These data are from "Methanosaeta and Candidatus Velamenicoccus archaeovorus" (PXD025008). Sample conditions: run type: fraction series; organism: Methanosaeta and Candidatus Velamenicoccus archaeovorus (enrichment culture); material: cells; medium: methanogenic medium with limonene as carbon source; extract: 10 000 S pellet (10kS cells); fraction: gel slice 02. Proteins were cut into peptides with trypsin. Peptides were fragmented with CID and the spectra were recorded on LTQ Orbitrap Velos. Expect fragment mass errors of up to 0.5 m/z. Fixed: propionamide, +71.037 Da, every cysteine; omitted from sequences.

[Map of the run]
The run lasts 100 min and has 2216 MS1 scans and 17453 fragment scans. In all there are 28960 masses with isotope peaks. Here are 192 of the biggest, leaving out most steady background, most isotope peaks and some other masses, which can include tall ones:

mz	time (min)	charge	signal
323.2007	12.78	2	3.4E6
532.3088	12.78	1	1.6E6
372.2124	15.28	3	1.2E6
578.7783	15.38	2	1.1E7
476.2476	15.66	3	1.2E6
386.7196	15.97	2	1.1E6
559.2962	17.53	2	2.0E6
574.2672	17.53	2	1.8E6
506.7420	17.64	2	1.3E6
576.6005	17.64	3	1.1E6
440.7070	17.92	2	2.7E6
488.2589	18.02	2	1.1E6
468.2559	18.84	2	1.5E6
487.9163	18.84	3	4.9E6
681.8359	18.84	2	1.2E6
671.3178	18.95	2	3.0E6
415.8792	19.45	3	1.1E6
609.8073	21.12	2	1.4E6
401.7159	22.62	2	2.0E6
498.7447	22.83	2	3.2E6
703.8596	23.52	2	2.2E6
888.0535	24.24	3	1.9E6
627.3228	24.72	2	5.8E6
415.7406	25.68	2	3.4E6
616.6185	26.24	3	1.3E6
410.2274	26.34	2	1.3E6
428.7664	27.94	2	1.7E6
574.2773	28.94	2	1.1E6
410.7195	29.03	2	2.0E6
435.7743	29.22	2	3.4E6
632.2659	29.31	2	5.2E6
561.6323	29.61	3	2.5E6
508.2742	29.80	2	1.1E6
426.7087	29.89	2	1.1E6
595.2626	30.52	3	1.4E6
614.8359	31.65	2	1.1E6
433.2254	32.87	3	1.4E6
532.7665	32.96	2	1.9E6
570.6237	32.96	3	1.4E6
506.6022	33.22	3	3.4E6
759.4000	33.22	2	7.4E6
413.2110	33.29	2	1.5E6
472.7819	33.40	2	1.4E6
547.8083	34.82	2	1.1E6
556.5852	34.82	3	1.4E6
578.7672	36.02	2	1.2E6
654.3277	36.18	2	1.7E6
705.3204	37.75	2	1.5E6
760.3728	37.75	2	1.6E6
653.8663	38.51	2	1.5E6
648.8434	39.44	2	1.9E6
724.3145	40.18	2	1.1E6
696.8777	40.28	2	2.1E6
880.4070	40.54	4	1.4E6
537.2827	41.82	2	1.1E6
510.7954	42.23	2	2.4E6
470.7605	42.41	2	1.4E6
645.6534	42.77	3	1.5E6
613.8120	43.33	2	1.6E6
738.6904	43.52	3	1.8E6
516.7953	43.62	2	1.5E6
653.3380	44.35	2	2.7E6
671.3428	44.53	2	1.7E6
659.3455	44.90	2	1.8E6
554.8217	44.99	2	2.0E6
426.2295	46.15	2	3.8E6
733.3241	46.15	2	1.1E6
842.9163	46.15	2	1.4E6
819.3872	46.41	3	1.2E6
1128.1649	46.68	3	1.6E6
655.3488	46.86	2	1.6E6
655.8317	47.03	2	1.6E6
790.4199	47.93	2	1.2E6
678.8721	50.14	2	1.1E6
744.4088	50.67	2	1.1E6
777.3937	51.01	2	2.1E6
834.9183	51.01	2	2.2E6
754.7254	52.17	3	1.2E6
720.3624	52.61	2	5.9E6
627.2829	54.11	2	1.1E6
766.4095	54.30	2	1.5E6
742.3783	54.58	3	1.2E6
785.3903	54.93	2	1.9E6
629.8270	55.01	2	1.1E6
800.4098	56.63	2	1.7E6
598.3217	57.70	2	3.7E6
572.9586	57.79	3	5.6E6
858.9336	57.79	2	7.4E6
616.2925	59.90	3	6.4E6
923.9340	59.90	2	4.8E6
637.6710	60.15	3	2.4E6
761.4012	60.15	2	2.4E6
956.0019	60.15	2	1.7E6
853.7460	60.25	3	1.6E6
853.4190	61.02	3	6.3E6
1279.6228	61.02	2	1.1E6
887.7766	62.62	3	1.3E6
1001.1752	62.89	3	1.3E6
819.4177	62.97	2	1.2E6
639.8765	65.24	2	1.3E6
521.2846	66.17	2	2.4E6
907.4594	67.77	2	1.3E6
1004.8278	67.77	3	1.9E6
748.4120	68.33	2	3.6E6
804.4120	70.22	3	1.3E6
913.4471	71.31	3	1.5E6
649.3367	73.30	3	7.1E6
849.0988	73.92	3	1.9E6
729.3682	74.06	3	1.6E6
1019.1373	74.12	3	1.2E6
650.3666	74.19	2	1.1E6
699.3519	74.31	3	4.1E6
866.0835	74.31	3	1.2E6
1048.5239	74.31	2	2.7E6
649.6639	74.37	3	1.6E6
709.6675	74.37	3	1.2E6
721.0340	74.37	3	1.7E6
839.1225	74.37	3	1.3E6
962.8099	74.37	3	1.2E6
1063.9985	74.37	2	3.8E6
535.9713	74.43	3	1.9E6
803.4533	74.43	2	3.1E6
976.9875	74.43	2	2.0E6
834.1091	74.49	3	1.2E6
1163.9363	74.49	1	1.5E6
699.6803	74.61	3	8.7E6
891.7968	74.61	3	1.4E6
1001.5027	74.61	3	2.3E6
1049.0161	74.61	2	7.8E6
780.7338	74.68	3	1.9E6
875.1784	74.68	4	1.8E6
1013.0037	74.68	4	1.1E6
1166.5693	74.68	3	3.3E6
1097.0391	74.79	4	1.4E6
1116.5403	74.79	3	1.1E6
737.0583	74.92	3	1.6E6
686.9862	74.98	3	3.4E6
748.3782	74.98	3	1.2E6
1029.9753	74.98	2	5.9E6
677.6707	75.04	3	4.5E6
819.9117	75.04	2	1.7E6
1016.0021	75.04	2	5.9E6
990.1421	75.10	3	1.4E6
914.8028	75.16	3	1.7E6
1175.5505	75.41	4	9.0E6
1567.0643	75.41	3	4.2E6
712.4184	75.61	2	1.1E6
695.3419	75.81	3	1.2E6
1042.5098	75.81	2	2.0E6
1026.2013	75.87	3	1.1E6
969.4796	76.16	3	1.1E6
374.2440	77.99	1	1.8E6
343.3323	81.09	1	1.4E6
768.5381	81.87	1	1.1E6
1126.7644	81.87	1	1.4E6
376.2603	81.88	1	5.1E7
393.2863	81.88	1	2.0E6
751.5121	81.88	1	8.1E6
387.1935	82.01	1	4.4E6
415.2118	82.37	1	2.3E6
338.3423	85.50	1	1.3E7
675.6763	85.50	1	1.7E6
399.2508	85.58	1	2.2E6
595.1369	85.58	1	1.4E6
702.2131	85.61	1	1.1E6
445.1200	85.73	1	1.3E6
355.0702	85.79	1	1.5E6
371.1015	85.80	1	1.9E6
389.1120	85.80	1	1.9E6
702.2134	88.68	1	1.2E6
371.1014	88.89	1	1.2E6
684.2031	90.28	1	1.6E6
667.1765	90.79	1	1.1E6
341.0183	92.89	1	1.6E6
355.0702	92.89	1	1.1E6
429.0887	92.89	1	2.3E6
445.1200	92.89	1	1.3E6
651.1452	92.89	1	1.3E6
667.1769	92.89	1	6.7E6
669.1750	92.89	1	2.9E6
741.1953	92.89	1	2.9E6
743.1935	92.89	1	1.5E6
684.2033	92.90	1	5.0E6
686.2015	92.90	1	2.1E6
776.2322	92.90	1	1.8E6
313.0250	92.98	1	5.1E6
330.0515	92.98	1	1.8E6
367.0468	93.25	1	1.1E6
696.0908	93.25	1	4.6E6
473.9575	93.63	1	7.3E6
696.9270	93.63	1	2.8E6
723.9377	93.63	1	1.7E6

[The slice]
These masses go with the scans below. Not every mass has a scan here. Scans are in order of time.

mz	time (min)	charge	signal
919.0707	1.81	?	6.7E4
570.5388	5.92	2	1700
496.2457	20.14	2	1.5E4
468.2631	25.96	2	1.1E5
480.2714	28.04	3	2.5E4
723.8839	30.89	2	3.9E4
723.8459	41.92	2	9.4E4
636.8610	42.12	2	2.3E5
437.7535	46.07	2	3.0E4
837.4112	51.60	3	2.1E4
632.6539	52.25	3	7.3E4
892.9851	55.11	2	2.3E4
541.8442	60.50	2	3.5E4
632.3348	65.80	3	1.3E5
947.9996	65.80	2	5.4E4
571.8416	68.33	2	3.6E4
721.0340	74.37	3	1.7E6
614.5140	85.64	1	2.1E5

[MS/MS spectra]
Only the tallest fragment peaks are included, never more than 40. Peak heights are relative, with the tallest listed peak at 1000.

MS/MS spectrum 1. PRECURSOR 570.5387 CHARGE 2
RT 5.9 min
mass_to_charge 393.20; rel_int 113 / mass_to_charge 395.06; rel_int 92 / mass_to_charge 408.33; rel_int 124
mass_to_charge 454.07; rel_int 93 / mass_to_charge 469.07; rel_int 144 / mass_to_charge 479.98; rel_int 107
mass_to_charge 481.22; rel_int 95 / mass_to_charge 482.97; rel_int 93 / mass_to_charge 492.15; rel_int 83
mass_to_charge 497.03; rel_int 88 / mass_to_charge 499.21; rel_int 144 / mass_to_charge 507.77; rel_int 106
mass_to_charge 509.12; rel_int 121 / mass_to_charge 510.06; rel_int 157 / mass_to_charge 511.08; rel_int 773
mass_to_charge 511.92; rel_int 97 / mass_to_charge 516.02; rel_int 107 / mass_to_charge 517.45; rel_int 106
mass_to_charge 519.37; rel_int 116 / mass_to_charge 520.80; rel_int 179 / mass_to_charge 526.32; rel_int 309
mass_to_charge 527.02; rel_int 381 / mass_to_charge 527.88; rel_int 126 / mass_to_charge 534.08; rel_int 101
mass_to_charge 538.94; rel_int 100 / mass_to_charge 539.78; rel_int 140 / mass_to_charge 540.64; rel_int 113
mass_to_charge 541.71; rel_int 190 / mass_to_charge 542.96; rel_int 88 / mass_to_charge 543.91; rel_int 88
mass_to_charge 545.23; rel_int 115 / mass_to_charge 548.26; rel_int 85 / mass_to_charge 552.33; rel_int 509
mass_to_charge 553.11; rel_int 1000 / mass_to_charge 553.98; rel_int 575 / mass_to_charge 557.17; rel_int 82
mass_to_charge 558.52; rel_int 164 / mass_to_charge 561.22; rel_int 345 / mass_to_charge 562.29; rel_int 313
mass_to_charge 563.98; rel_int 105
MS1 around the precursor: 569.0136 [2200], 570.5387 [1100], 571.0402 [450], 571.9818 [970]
Putative peptide: not identified

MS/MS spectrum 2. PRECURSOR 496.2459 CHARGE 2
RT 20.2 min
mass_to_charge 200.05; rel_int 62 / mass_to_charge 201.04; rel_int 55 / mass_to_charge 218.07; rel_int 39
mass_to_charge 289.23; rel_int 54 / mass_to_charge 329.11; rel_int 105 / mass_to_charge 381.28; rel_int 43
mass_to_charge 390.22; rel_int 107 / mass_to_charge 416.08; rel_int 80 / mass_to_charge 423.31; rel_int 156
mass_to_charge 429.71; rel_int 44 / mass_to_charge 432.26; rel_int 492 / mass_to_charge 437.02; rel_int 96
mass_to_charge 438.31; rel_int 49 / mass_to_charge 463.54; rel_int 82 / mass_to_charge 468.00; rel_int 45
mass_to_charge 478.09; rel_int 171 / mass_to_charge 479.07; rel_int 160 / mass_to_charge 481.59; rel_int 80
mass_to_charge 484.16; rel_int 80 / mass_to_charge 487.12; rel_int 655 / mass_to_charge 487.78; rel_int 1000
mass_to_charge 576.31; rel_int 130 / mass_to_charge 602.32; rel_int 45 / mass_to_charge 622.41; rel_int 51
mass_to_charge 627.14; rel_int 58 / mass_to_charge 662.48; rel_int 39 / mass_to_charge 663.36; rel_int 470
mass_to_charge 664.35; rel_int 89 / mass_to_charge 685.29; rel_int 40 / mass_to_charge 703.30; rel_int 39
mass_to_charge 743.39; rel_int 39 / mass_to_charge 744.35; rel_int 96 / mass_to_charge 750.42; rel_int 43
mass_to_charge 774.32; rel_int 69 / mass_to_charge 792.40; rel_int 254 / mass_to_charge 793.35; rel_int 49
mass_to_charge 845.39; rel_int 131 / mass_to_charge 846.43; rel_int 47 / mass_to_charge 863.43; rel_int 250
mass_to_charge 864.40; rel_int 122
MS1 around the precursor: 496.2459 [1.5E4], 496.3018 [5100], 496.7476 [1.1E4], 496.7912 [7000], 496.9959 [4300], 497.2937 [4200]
Putative peptide: GAAESWTAAK (high, 99%)
Assigned peaks: 218.07 is y2+, 289.23 is y3+, 390.22 is y4+, 576.31 is y5+, 663.36 is y6+, 792.40 is y7+, 863.43 is y8+, 432.26 is y8++, 200.05 is b3+, 329.11 is b4+, 416.08 is b5+, 602.32 is b6+, 703.30 is b7+, 845.39 is b9+, 423.31 is y8-H2O++, 685.29 is b7-H2O+, 487.12 is precursor-H2O++, 664.35 is y6+ M+1, 793.35 is y7+ M+1, 864.40 is y8+ M+1

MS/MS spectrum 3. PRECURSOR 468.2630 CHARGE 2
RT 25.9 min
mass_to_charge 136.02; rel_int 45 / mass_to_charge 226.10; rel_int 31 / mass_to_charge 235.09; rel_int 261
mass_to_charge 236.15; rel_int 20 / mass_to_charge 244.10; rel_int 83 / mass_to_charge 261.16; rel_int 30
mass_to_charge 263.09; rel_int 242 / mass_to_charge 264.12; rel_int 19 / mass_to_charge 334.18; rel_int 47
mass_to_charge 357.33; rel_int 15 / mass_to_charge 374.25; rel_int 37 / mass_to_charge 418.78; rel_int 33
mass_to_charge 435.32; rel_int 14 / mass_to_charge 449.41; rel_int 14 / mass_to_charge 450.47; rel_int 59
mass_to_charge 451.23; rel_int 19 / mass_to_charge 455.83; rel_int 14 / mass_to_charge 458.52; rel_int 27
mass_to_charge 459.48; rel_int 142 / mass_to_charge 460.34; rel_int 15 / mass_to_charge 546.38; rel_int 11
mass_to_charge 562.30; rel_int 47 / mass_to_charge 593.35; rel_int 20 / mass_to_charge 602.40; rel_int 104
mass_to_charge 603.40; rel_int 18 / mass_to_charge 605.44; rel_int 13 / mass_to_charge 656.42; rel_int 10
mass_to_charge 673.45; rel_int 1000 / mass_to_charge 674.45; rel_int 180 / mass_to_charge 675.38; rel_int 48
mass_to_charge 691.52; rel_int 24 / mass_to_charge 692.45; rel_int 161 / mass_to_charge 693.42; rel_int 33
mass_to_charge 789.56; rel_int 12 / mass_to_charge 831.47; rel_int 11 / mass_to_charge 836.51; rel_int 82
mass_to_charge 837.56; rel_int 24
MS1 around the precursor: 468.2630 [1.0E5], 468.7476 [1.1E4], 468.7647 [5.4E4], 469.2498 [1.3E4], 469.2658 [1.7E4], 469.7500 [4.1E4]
Putative peptide: VYAEVLNK (high, 99%)
Assigned peaks: 261.16 is y2+, 374.25 is y3+, 602.40 is y5+, 673.45 is y6+, 836.51 is y7+, 418.78 is y7++, 263.09 is b2+, 334.18 is b3+, 562.30 is b5+, 675.38 is b6+, 244.10 is y2-NH3+, 235.09 is a2+, 459.48 is precursor-H2O++, 136.02 is immonium Y, 603.40 is y5+ M+1, 674.45 is y6+ M+1, 837.56 is y7+ M+1

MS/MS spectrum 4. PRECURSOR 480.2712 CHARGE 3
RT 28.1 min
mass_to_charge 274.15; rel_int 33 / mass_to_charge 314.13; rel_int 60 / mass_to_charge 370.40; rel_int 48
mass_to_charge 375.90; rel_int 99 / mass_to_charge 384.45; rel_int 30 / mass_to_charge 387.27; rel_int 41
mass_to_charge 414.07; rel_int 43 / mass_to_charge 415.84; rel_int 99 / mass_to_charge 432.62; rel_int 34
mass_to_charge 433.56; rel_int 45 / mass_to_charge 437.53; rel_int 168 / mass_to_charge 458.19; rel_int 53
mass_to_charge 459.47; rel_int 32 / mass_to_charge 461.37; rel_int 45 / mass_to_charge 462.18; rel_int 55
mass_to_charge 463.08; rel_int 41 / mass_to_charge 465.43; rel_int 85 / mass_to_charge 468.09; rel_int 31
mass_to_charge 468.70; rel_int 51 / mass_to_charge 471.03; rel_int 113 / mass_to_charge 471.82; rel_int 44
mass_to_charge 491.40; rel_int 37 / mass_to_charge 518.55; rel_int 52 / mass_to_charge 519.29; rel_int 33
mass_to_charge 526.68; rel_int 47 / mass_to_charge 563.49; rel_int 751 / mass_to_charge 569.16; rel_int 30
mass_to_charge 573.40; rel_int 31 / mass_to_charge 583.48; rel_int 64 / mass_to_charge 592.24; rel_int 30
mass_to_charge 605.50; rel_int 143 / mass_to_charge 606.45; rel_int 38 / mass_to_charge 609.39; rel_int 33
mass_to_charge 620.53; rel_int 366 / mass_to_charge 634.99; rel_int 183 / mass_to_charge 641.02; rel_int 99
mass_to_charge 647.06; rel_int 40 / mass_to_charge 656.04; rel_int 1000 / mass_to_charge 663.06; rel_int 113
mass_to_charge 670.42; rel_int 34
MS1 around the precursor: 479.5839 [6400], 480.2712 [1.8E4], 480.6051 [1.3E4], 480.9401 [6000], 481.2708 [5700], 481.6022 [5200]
Putative peptide: GAANPVVKEDALVR (high, 99%)
Assigned peaks: 274.15 is y2+, 387.27 is y3+, 458.19 is y4+, 573.40 is y5+, 415.84 is y7++, 465.43 is y8++, 563.49 is y10++, 375.90 is y10+++, 620.53 is y11++, 656.04 is y12++, 314.13 is b4+, 609.39 is b7+

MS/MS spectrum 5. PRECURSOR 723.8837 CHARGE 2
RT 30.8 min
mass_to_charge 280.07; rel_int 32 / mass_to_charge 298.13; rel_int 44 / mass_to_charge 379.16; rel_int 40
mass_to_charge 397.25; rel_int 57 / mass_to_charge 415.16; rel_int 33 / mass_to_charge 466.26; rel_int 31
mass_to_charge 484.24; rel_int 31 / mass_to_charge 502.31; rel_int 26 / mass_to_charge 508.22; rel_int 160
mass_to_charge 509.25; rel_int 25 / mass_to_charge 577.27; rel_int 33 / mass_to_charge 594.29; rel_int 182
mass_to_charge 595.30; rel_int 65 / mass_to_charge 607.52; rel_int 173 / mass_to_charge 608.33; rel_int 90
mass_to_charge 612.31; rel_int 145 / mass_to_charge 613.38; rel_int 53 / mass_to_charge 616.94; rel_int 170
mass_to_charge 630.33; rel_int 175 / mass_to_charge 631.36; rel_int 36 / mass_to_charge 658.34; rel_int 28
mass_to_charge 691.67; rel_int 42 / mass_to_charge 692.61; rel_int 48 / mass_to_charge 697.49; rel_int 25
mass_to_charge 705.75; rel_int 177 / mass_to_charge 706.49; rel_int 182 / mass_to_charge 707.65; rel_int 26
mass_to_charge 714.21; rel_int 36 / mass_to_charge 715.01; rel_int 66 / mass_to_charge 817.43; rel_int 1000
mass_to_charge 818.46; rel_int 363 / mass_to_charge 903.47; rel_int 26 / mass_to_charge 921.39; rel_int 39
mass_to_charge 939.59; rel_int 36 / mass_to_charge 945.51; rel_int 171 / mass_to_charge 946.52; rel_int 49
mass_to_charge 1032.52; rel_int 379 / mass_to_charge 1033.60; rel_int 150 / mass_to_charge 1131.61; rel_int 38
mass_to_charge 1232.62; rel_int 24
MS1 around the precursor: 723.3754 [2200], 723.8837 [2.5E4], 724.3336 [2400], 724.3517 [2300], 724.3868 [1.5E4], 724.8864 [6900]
Putative peptide: LTTVSQPIVEM[+15.9949]GR (high, 99%)
Assigned peaks: 379.16 is y3+, 508.22 is y4+, 817.43 is y7+, 945.51 is y8+, 1032.52 is y9+, 1131.61 is y10+, 1232.62 is y11+, 616.94 is y11++, 415.16 is b4+, 502.31 is b5+, 630.33 is b6+, 939.59 is b9+, 658.34 is y12-H2O++, 298.13 is b3-H2O+, 397.25 is b4-H2O+, 484.24 is b5-H2O+, 612.31 is b6-H2O+, 715.01 is precursor-H2O++, 509.25 is y4+ M+1, 631.36 is b6+ M+1, 818.46 is y7+ M+1, 946.52 is y8+ M+1, 1033.60 is y9+ M+1

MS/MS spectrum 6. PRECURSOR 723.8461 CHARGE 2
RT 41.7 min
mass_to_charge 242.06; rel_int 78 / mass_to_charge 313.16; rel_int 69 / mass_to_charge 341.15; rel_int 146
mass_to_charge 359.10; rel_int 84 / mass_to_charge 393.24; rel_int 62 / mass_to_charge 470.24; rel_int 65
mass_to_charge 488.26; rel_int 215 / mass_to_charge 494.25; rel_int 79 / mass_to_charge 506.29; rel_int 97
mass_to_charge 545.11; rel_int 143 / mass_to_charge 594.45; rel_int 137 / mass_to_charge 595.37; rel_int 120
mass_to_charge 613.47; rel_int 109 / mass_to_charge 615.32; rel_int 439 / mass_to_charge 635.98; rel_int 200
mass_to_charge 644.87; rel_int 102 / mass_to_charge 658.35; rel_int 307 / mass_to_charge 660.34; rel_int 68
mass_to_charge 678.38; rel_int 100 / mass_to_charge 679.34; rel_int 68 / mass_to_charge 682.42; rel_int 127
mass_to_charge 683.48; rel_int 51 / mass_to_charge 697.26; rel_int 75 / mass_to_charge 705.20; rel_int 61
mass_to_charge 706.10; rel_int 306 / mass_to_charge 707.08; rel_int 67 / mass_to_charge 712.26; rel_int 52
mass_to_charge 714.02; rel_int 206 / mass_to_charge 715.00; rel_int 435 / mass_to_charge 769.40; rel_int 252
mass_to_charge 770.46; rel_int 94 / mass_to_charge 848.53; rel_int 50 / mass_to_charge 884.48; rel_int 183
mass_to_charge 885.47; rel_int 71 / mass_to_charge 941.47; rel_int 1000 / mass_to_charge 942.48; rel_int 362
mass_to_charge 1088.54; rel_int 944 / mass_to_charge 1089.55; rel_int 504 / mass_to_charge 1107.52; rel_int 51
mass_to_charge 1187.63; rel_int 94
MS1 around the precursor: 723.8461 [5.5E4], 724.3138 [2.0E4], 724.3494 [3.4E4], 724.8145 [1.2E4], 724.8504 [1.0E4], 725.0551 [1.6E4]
Putative peptide: no reliable match

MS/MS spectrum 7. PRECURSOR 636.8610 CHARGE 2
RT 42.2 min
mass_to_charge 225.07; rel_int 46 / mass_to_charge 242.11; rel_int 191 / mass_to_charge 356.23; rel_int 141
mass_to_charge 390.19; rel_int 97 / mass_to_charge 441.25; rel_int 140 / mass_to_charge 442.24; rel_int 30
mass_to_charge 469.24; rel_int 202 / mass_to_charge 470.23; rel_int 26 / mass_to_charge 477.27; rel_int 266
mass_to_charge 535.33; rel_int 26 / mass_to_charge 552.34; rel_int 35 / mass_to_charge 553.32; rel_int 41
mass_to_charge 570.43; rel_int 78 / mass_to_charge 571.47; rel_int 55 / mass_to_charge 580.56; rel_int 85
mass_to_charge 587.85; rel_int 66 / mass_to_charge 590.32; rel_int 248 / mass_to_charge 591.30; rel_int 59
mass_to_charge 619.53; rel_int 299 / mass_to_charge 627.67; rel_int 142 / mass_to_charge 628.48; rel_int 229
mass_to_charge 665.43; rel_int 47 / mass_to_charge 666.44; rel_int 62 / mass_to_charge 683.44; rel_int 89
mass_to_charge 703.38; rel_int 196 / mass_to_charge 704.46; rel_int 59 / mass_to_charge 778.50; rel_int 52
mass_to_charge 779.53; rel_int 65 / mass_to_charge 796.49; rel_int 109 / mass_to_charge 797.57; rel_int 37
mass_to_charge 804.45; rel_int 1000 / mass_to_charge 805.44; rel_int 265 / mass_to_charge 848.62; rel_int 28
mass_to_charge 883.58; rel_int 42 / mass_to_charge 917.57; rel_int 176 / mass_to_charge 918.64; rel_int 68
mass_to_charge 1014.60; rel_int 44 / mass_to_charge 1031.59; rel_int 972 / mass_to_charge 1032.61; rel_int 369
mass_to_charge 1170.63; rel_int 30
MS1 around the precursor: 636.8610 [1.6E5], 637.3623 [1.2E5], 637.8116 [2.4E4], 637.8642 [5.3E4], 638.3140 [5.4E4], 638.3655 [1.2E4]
Putative peptide: LQNITLLSGGEK (high, 99%)
Assigned peaks: 390.19 is y4+, 477.27 is y5+, 590.32 is y6+, 703.38 is y7+, 804.45 is y8+, 917.57 is y9+, 1031.59 is y10+, 580.56 is y11++, 242.11 is b2+, 356.23 is b3+, 469.24 is b4+, 570.43 is b5+, 683.44 is b6+, 796.49 is b7+, 883.58 is b8+, 1014.60 is y10-NH3+, 225.07 is b2-NH3+, 552.34 is b5-H2O+, 553.32 is b5-NH3+, 665.43 is b6-H2O+, 666.44 is b6-NH3+, 778.50 is b7-H2O+, 779.53 is b7-NH3+, 441.25 is a4+, 627.67 is precursor-H2O++, 470.23 is b4+ M+1, 591.30 is y6+ M+1, 704.46 is y7+ M+1, 797.57 is b7+ M+1, 805.44 is y8+ M+1, 918.64 is y9+ M+1, 1032.61 is y10+ M+1

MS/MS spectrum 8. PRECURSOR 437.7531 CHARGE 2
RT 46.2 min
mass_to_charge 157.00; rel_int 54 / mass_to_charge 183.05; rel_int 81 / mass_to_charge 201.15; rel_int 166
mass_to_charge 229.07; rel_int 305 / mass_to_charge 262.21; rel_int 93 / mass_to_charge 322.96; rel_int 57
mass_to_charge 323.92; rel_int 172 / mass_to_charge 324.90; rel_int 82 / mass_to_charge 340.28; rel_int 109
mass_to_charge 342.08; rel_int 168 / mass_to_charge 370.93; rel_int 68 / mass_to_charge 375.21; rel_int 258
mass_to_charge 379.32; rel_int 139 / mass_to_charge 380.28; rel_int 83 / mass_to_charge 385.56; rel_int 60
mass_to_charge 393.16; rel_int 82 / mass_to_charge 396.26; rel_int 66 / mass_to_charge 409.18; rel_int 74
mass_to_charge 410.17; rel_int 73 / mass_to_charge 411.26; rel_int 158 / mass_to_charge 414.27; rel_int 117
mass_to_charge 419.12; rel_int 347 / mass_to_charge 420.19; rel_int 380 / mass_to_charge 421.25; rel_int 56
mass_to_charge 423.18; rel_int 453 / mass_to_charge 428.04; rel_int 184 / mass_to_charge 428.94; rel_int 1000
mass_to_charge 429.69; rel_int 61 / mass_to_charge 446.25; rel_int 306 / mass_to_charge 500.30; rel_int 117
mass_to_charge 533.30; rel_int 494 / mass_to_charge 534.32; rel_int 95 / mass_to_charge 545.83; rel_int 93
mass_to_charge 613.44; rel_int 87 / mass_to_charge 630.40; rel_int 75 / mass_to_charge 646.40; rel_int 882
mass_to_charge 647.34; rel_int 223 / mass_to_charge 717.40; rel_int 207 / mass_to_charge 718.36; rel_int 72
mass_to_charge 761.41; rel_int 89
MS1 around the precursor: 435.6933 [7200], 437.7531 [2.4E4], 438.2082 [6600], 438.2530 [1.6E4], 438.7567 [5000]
Putative peptide: LDLSALSR (high, 99%)
Assigned peaks: 262.21 is y2+, 375.21 is y3+, 446.25 is y4+, 533.30 is y5+, 646.40 is y6+, 323.92 is y6++, 761.41 is y7+, 229.07 is b2+, 342.08 is b3+, 500.30 is b5+, 613.44 is b6+, 411.26 is b4-H2O+, 201.15 is a2+, 428.94 is precursor-H2O++, 534.32 is y5+ M+1, 647.34 is y6+ M+1

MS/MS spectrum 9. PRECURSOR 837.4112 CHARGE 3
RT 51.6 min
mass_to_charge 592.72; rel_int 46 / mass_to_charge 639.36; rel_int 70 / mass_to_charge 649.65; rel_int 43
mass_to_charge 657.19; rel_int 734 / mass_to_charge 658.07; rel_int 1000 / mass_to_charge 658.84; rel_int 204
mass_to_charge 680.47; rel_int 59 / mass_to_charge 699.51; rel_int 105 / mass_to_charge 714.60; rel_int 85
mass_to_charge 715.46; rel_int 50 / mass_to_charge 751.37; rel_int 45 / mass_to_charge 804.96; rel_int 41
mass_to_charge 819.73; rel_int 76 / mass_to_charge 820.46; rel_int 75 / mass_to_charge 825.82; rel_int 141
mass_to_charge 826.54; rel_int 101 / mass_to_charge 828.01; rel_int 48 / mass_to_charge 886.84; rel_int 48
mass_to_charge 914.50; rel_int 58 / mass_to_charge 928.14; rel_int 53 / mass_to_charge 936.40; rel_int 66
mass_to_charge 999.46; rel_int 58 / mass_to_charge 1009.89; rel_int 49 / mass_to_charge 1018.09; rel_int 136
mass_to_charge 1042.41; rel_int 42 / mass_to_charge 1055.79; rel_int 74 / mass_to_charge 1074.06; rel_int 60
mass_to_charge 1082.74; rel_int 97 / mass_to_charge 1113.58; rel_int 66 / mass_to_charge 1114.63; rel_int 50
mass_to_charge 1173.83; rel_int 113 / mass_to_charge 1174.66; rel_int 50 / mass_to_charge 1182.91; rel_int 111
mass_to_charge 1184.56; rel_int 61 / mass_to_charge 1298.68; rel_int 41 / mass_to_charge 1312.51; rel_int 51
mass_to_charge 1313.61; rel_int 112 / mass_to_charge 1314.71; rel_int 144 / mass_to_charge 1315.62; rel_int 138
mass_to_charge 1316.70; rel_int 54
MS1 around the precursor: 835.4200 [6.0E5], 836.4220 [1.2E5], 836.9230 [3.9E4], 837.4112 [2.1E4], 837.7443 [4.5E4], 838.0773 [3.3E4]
Putative peptide: HQLLGMAYQGLNANNM[+15.9949]VYETVK (high, 99%)
Assigned peaks: 639.36 is y5+, 999.46 is y8+, 1113.58 is y9+, 1184.56 is y10+, 1298.68 is y11+, 680.47 is b6+, 751.37 is b7+, 914.50 is b8+, 1042.41 is b9+, 699.51 is b13++, 886.84 is b16++, 936.40 is b17++, 1018.09 is b18++, 1082.74 is b19++, 1182.91 is b21++, 1173.83 is b21-H2O++, 1114.63 is y9+ M+1

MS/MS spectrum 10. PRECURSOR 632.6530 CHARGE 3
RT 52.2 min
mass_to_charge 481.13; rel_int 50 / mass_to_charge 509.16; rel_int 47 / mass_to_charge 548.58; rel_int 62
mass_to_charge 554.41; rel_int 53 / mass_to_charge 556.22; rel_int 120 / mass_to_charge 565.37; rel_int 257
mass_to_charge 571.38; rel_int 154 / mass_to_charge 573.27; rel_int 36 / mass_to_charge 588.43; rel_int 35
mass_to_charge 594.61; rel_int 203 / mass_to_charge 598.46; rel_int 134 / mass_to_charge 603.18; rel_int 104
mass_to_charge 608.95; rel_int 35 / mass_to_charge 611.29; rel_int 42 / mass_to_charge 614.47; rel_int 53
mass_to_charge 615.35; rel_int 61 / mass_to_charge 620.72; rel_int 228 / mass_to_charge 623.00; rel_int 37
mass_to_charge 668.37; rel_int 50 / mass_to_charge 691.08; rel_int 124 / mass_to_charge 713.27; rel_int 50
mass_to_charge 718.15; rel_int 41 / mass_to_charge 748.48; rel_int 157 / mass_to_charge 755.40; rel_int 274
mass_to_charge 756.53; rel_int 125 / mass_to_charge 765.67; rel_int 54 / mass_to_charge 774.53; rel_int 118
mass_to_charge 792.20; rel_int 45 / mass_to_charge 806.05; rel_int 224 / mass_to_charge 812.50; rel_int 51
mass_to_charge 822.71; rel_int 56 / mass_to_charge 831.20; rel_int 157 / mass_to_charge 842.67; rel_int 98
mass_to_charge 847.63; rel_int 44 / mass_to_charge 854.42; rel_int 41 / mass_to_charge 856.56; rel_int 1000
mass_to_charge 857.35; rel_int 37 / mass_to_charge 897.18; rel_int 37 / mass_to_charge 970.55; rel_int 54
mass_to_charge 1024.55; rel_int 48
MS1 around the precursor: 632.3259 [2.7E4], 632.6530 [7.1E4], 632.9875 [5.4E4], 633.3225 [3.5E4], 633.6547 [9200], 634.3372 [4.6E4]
Putative peptide: ALTDDGAGLDIVSGGELHR (high, 99%)
Assigned peaks: 554.41 is y4+, 611.29 is y5+, 668.37 is y6+, 755.40 is y7+, 854.42 is y8+, 598.46 is y11++, 691.08 is y14++, 748.48 is y15++, 806.05 is y16++, 856.56 is y17++, 573.27 is b6+, 571.38 is b12++ or y17+++, 756.53 is y7+ M+1

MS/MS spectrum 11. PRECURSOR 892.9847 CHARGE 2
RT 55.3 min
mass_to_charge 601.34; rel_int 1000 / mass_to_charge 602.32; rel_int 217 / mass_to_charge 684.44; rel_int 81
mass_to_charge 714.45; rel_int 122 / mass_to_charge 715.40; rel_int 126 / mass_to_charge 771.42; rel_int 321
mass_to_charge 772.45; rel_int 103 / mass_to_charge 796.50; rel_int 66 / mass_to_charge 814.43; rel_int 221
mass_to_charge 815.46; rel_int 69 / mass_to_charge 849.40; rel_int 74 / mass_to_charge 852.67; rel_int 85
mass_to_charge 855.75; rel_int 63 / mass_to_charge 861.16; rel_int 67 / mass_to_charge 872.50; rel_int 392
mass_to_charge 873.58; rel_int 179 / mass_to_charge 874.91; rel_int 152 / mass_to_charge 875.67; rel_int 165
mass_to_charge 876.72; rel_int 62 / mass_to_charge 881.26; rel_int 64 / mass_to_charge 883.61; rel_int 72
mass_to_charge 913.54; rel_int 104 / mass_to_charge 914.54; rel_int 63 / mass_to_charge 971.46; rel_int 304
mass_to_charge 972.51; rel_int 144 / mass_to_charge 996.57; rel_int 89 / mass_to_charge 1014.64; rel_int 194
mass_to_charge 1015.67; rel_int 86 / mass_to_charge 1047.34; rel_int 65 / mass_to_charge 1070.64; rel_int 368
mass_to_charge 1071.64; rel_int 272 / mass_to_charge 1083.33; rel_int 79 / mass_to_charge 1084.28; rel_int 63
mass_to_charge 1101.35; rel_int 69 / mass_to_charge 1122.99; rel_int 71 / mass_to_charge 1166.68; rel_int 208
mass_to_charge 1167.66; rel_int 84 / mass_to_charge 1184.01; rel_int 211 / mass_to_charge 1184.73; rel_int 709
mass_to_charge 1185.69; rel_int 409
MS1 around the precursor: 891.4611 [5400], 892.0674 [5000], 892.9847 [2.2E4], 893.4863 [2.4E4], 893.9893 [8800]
Putative peptide: GISESQIVVTGIPLDEK (fairly high, 90%)
Assigned peaks: 601.34 is y5+, 714.45 is y6+, 771.42 is y7+, 872.50 is y8+, 971.46 is y9+, 1070.64 is y10+, 602.32 is b6+, 715.40 is b7+, 814.43 is b8+, 913.54 is b9+, 1014.64 is b10+, 1071.64 is b11+, 1184.73 is b12+, 796.50 is b8-H2O+, 996.57 is b10-H2O+, 1166.68 is b12-H2O+ or y11-NH3+, 772.45 is y7+ M+1, 815.46 is b8+ M+1, 873.58 is y8+ M+1, 914.54 is b9+ M+1, 972.51 is y9+ M+1, 1015.67 is b10+ M+1, 1185.69 is b12+ M+1

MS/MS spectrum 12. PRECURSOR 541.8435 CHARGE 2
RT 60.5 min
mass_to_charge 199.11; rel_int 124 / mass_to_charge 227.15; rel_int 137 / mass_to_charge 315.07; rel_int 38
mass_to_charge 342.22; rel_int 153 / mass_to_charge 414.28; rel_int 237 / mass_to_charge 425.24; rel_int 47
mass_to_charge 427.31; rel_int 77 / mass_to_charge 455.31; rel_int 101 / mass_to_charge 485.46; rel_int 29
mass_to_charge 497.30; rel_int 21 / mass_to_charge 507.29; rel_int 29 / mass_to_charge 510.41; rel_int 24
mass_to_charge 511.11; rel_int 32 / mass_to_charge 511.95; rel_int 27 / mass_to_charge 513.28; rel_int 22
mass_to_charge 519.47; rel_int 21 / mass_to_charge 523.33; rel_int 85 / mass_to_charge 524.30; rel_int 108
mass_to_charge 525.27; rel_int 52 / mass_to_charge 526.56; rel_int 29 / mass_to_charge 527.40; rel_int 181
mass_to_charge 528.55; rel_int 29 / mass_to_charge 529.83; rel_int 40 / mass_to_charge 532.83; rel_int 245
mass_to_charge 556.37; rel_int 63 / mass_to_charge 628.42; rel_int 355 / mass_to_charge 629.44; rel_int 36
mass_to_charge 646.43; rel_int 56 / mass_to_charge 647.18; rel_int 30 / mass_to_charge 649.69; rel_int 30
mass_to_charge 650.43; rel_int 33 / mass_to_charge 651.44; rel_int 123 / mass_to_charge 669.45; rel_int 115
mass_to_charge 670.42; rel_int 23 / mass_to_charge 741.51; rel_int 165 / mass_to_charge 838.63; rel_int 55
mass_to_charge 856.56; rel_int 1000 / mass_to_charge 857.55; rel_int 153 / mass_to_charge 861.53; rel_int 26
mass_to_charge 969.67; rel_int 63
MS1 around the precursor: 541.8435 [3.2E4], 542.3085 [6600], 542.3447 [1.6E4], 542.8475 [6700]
Putative peptide: ILDLTIPIGK (high, 99%)
Assigned peaks: 414.28 is y4+, 527.40 is y5+, 628.42 is y6+, 741.51 is y7+, 856.56 is y8+, 969.67 is y9+, 485.46 is y9++, 227.15 is b2+, 342.22 is b3+, 455.31 is b4+, 556.37 is b5+, 669.45 is b6+, 510.41 is y5-NH3+, 838.63 is y8-H2O+, 651.44 is b6-H2O+, 861.53 is b8-H2O+, 199.11 is a2+, 427.31 is a4+, 532.83 is precursor-H2O++, 528.55 is y5+ M+1, 629.44 is y6+ M+1, 670.42 is b6+ M+1, 857.55 is y8+ M+1

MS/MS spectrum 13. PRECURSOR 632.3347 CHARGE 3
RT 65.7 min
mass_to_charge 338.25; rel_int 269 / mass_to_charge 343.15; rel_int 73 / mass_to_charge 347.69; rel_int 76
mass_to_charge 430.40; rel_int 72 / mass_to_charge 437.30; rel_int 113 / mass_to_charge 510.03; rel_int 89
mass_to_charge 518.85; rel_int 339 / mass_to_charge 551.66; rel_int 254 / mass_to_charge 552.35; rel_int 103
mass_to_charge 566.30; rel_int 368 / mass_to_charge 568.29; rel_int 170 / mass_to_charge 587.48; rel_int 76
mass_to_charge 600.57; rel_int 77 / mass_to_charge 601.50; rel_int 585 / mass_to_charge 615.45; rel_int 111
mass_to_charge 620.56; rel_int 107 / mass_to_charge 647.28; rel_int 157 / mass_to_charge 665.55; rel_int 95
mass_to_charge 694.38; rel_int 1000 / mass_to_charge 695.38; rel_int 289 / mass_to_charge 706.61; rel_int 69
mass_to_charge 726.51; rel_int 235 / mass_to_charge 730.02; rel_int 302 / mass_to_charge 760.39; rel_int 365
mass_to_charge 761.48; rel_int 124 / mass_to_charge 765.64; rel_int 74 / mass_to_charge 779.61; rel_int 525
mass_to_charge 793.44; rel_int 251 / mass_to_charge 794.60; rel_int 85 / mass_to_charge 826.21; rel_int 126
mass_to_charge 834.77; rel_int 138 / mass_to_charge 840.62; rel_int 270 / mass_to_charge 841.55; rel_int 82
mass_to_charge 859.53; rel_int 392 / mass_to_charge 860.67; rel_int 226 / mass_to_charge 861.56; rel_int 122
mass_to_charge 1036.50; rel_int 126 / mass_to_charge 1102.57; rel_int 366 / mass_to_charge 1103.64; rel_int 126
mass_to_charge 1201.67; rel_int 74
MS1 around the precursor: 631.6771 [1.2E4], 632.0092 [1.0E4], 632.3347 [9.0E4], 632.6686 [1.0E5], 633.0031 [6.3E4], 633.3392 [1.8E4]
Putative peptide: ILQEYLVNEVQEVYR (high, 99%)
Assigned peaks: 437.30 is y3+, 566.30 is y4+, 694.38 is y5+, 347.69 is y5++, 793.44 is y6+, 1036.50 is y8+, 518.85 is y8++, 568.29 is y9++, 706.61 is y11++, 834.77 is y13++, 647.28 is b5+, 760.39 is b6+, 859.53 is b7+, 430.40 is b7++, 1102.57 is b9+, 551.66 is b9++, 1201.67 is b10+, 601.50 is b10++, 665.55 is b11++, 730.02 is b12++, 779.61 is b13++, 338.25 is y2+ or b3-NH3+, 695.38 is y5+ M+1, 761.48 is b6+ M+1, 794.60 is y6+ M+1, 860.67 is b7+ M+1, 1103.64 is b9+ M+1

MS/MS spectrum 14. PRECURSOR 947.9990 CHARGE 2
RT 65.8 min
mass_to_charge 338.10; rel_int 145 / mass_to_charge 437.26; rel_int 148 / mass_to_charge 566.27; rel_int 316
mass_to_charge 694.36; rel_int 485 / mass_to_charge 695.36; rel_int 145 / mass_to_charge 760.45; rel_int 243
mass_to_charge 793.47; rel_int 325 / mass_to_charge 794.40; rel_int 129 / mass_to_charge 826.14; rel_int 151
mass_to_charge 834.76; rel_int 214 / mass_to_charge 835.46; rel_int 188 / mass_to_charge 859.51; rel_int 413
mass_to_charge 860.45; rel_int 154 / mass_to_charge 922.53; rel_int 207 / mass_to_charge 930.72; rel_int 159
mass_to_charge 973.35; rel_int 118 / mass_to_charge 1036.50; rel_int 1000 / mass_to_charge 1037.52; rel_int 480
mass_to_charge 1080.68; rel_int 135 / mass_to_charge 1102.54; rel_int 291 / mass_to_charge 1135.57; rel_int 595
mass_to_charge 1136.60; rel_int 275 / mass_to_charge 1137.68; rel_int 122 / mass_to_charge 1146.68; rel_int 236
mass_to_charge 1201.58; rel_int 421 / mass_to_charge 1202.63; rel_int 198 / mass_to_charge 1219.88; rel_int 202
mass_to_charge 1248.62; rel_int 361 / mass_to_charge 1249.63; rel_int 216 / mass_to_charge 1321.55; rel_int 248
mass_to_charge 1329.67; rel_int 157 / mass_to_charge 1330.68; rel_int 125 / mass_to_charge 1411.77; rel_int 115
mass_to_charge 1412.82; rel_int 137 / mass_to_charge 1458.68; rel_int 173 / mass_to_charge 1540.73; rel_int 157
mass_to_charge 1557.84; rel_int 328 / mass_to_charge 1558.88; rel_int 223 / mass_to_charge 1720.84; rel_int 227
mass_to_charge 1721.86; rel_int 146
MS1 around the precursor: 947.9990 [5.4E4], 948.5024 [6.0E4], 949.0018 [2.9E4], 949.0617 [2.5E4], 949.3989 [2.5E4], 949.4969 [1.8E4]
Same neutral mass as scan 13, in a different charge state and at about the same time. The peaks in common include that scan's b9+, b10+, y3+, y4+, y5+, y6+, y8+ and y13++.
Putative peptide: ILQEYLVNEVQEVYR (high, 99%)
Assigned peaks: 437.26 is y3+, 566.27 is y4+, 694.36 is y5+, 793.47 is y6+, 922.53 is y7+, 1036.50 is y8+, 1135.57 is y9+, 1248.62 is y10+, 1411.77 is y11+, 1540.73 is y12+, 834.76 is y13++, 760.45 is b6+, 859.51 is b7+, 1102.54 is b9+, 1201.58 is b10+, 1329.67 is b11+, 1458.68 is b12+, 1557.84 is b13+, 1720.84 is b14+, 826.14 is y13-H2O++, 338.10 is y2+ or b3-NH3+, 695.36 is y5+ M+1, 794.40 is y6+ M+1, 860.45 is b7+ M+1, 1037.52 is y8+ M+1, 1136.60 is y9+ M+1, 1202.63 is b10+ M+1, 1249.63 is y10+ M+1, 1330.68 is b11+ M+1, 1558.88 is b13+ M+1, 1721.86 is b14+ M+1

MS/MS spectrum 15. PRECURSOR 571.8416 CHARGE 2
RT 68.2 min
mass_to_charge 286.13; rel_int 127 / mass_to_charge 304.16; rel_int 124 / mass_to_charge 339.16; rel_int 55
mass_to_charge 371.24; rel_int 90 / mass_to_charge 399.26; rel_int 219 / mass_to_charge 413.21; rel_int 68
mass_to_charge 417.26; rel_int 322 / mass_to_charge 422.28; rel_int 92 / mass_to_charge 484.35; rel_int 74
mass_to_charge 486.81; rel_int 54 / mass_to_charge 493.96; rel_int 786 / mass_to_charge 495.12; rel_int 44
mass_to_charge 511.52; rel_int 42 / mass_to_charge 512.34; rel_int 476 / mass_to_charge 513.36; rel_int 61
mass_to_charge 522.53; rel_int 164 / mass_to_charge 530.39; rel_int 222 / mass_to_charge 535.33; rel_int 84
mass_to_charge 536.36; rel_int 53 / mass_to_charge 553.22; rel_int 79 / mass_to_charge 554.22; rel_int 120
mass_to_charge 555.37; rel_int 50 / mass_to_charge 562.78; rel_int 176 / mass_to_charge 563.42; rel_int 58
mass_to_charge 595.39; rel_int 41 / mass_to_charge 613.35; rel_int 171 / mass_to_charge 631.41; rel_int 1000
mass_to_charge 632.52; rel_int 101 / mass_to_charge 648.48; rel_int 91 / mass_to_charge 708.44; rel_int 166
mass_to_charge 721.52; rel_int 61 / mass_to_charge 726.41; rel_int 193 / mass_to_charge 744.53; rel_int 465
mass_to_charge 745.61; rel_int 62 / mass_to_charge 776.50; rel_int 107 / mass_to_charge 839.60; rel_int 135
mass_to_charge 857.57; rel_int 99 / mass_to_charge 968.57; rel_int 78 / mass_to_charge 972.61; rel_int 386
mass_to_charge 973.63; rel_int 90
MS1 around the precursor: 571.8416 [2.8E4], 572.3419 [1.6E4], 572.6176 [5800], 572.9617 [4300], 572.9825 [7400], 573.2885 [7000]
Putative peptide: AVDLITLIER (high, 99%)
Assigned peaks: 304.16 is y2+, 417.26 is y3+, 530.39 is y4+, 631.41 is y5+, 744.53 is y6+, 857.57 is y7+, 972.61 is y8+, 486.81 is y8++, 286.13 is b3+, 399.26 is b4+, 512.34 is b5+, 613.35 is b6+, 726.41 is b7+, 968.57 is b9+, 595.39 is b6-H2O+, 708.44 is b7-H2O+, 371.24 is a4+, 484.35 is a5+, 839.60 is b8+ or y7-H2O+, 562.78 is precursor-H2O++, 632.52 is y5+ M+1, 745.61 is y6+ M+1, 973.63 is y8+ M+1

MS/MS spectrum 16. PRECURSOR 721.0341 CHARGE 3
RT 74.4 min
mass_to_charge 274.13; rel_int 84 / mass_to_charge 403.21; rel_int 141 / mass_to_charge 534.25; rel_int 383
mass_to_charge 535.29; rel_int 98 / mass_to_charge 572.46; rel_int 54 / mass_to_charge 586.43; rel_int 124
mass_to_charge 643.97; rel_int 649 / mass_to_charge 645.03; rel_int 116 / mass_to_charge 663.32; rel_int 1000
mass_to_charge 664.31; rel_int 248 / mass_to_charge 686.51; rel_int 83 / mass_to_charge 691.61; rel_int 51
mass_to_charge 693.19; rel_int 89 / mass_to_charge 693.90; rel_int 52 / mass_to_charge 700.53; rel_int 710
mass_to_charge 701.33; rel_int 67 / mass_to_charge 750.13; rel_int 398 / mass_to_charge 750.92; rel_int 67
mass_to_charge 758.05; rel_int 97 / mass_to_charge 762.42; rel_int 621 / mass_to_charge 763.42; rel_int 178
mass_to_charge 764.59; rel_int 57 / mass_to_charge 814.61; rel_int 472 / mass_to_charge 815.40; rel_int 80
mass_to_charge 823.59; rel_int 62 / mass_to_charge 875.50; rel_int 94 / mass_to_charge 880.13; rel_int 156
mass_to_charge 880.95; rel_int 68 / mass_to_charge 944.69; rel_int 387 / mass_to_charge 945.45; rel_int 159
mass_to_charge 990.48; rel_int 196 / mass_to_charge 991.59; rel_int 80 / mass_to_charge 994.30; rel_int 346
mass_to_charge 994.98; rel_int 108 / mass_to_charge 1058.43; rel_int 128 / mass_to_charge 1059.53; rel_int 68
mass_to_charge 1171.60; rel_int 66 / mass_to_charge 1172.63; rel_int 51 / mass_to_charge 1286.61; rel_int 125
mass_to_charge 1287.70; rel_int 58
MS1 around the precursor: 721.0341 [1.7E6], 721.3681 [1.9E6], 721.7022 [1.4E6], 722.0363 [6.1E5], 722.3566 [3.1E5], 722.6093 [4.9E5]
Putative peptide: VDMVQDKELIDLVEMEVR (high, 99%)
Assigned peaks: 274.13 is y2+, 403.21 is y3+, 534.25 is y4+, 663.32 is y5+, 762.42 is y6+, 875.50 is y7+, 990.48 is y8+, 1058.43 is b9+, 1171.60 is b10+, 586.43 is b10++, 1286.61 is b11+, 643.97 is b11++, 700.53 is b12++, 750.13 is b13++, 814.61 is b14++, 880.13 is b15++, 944.69 is b16++, 994.30 is b17++, 535.29 is y4+ M+1, 664.31 is y5+ M+1, 763.42 is y6+ M+1, 991.59 is y8+ M+1, 1059.53 is b9+ M+1, 1172.63 is b10+ M+1, 1287.70 is b11+ M+1

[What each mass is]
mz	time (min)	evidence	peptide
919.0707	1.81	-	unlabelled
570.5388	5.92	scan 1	unlabelled
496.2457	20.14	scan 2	GAAESWTAAK
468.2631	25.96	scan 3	VYAEVLNK
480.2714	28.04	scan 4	GAANPVVKEDALVR
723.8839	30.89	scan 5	LTTVSQPIVEM[+15.9949]GR
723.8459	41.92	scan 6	unlabelled
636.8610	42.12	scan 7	LQNITLLSGGEK
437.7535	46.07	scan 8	LDLSALSR
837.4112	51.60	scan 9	HQLLGMAYQGLNANNM[+15.9949]VYETVK
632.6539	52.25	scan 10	ALTDDGAGLDIVSGGELHR
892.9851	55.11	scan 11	GISESQIVVTGIPLDEK
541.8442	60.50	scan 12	ILDLTIPIGK
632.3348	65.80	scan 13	ILQEYLVNEVQEVYR
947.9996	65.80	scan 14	ILQEYLVNEVQEVYR
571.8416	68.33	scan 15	AVDLITLIER
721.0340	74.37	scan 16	VDMVQDKELIDLVEMEVR
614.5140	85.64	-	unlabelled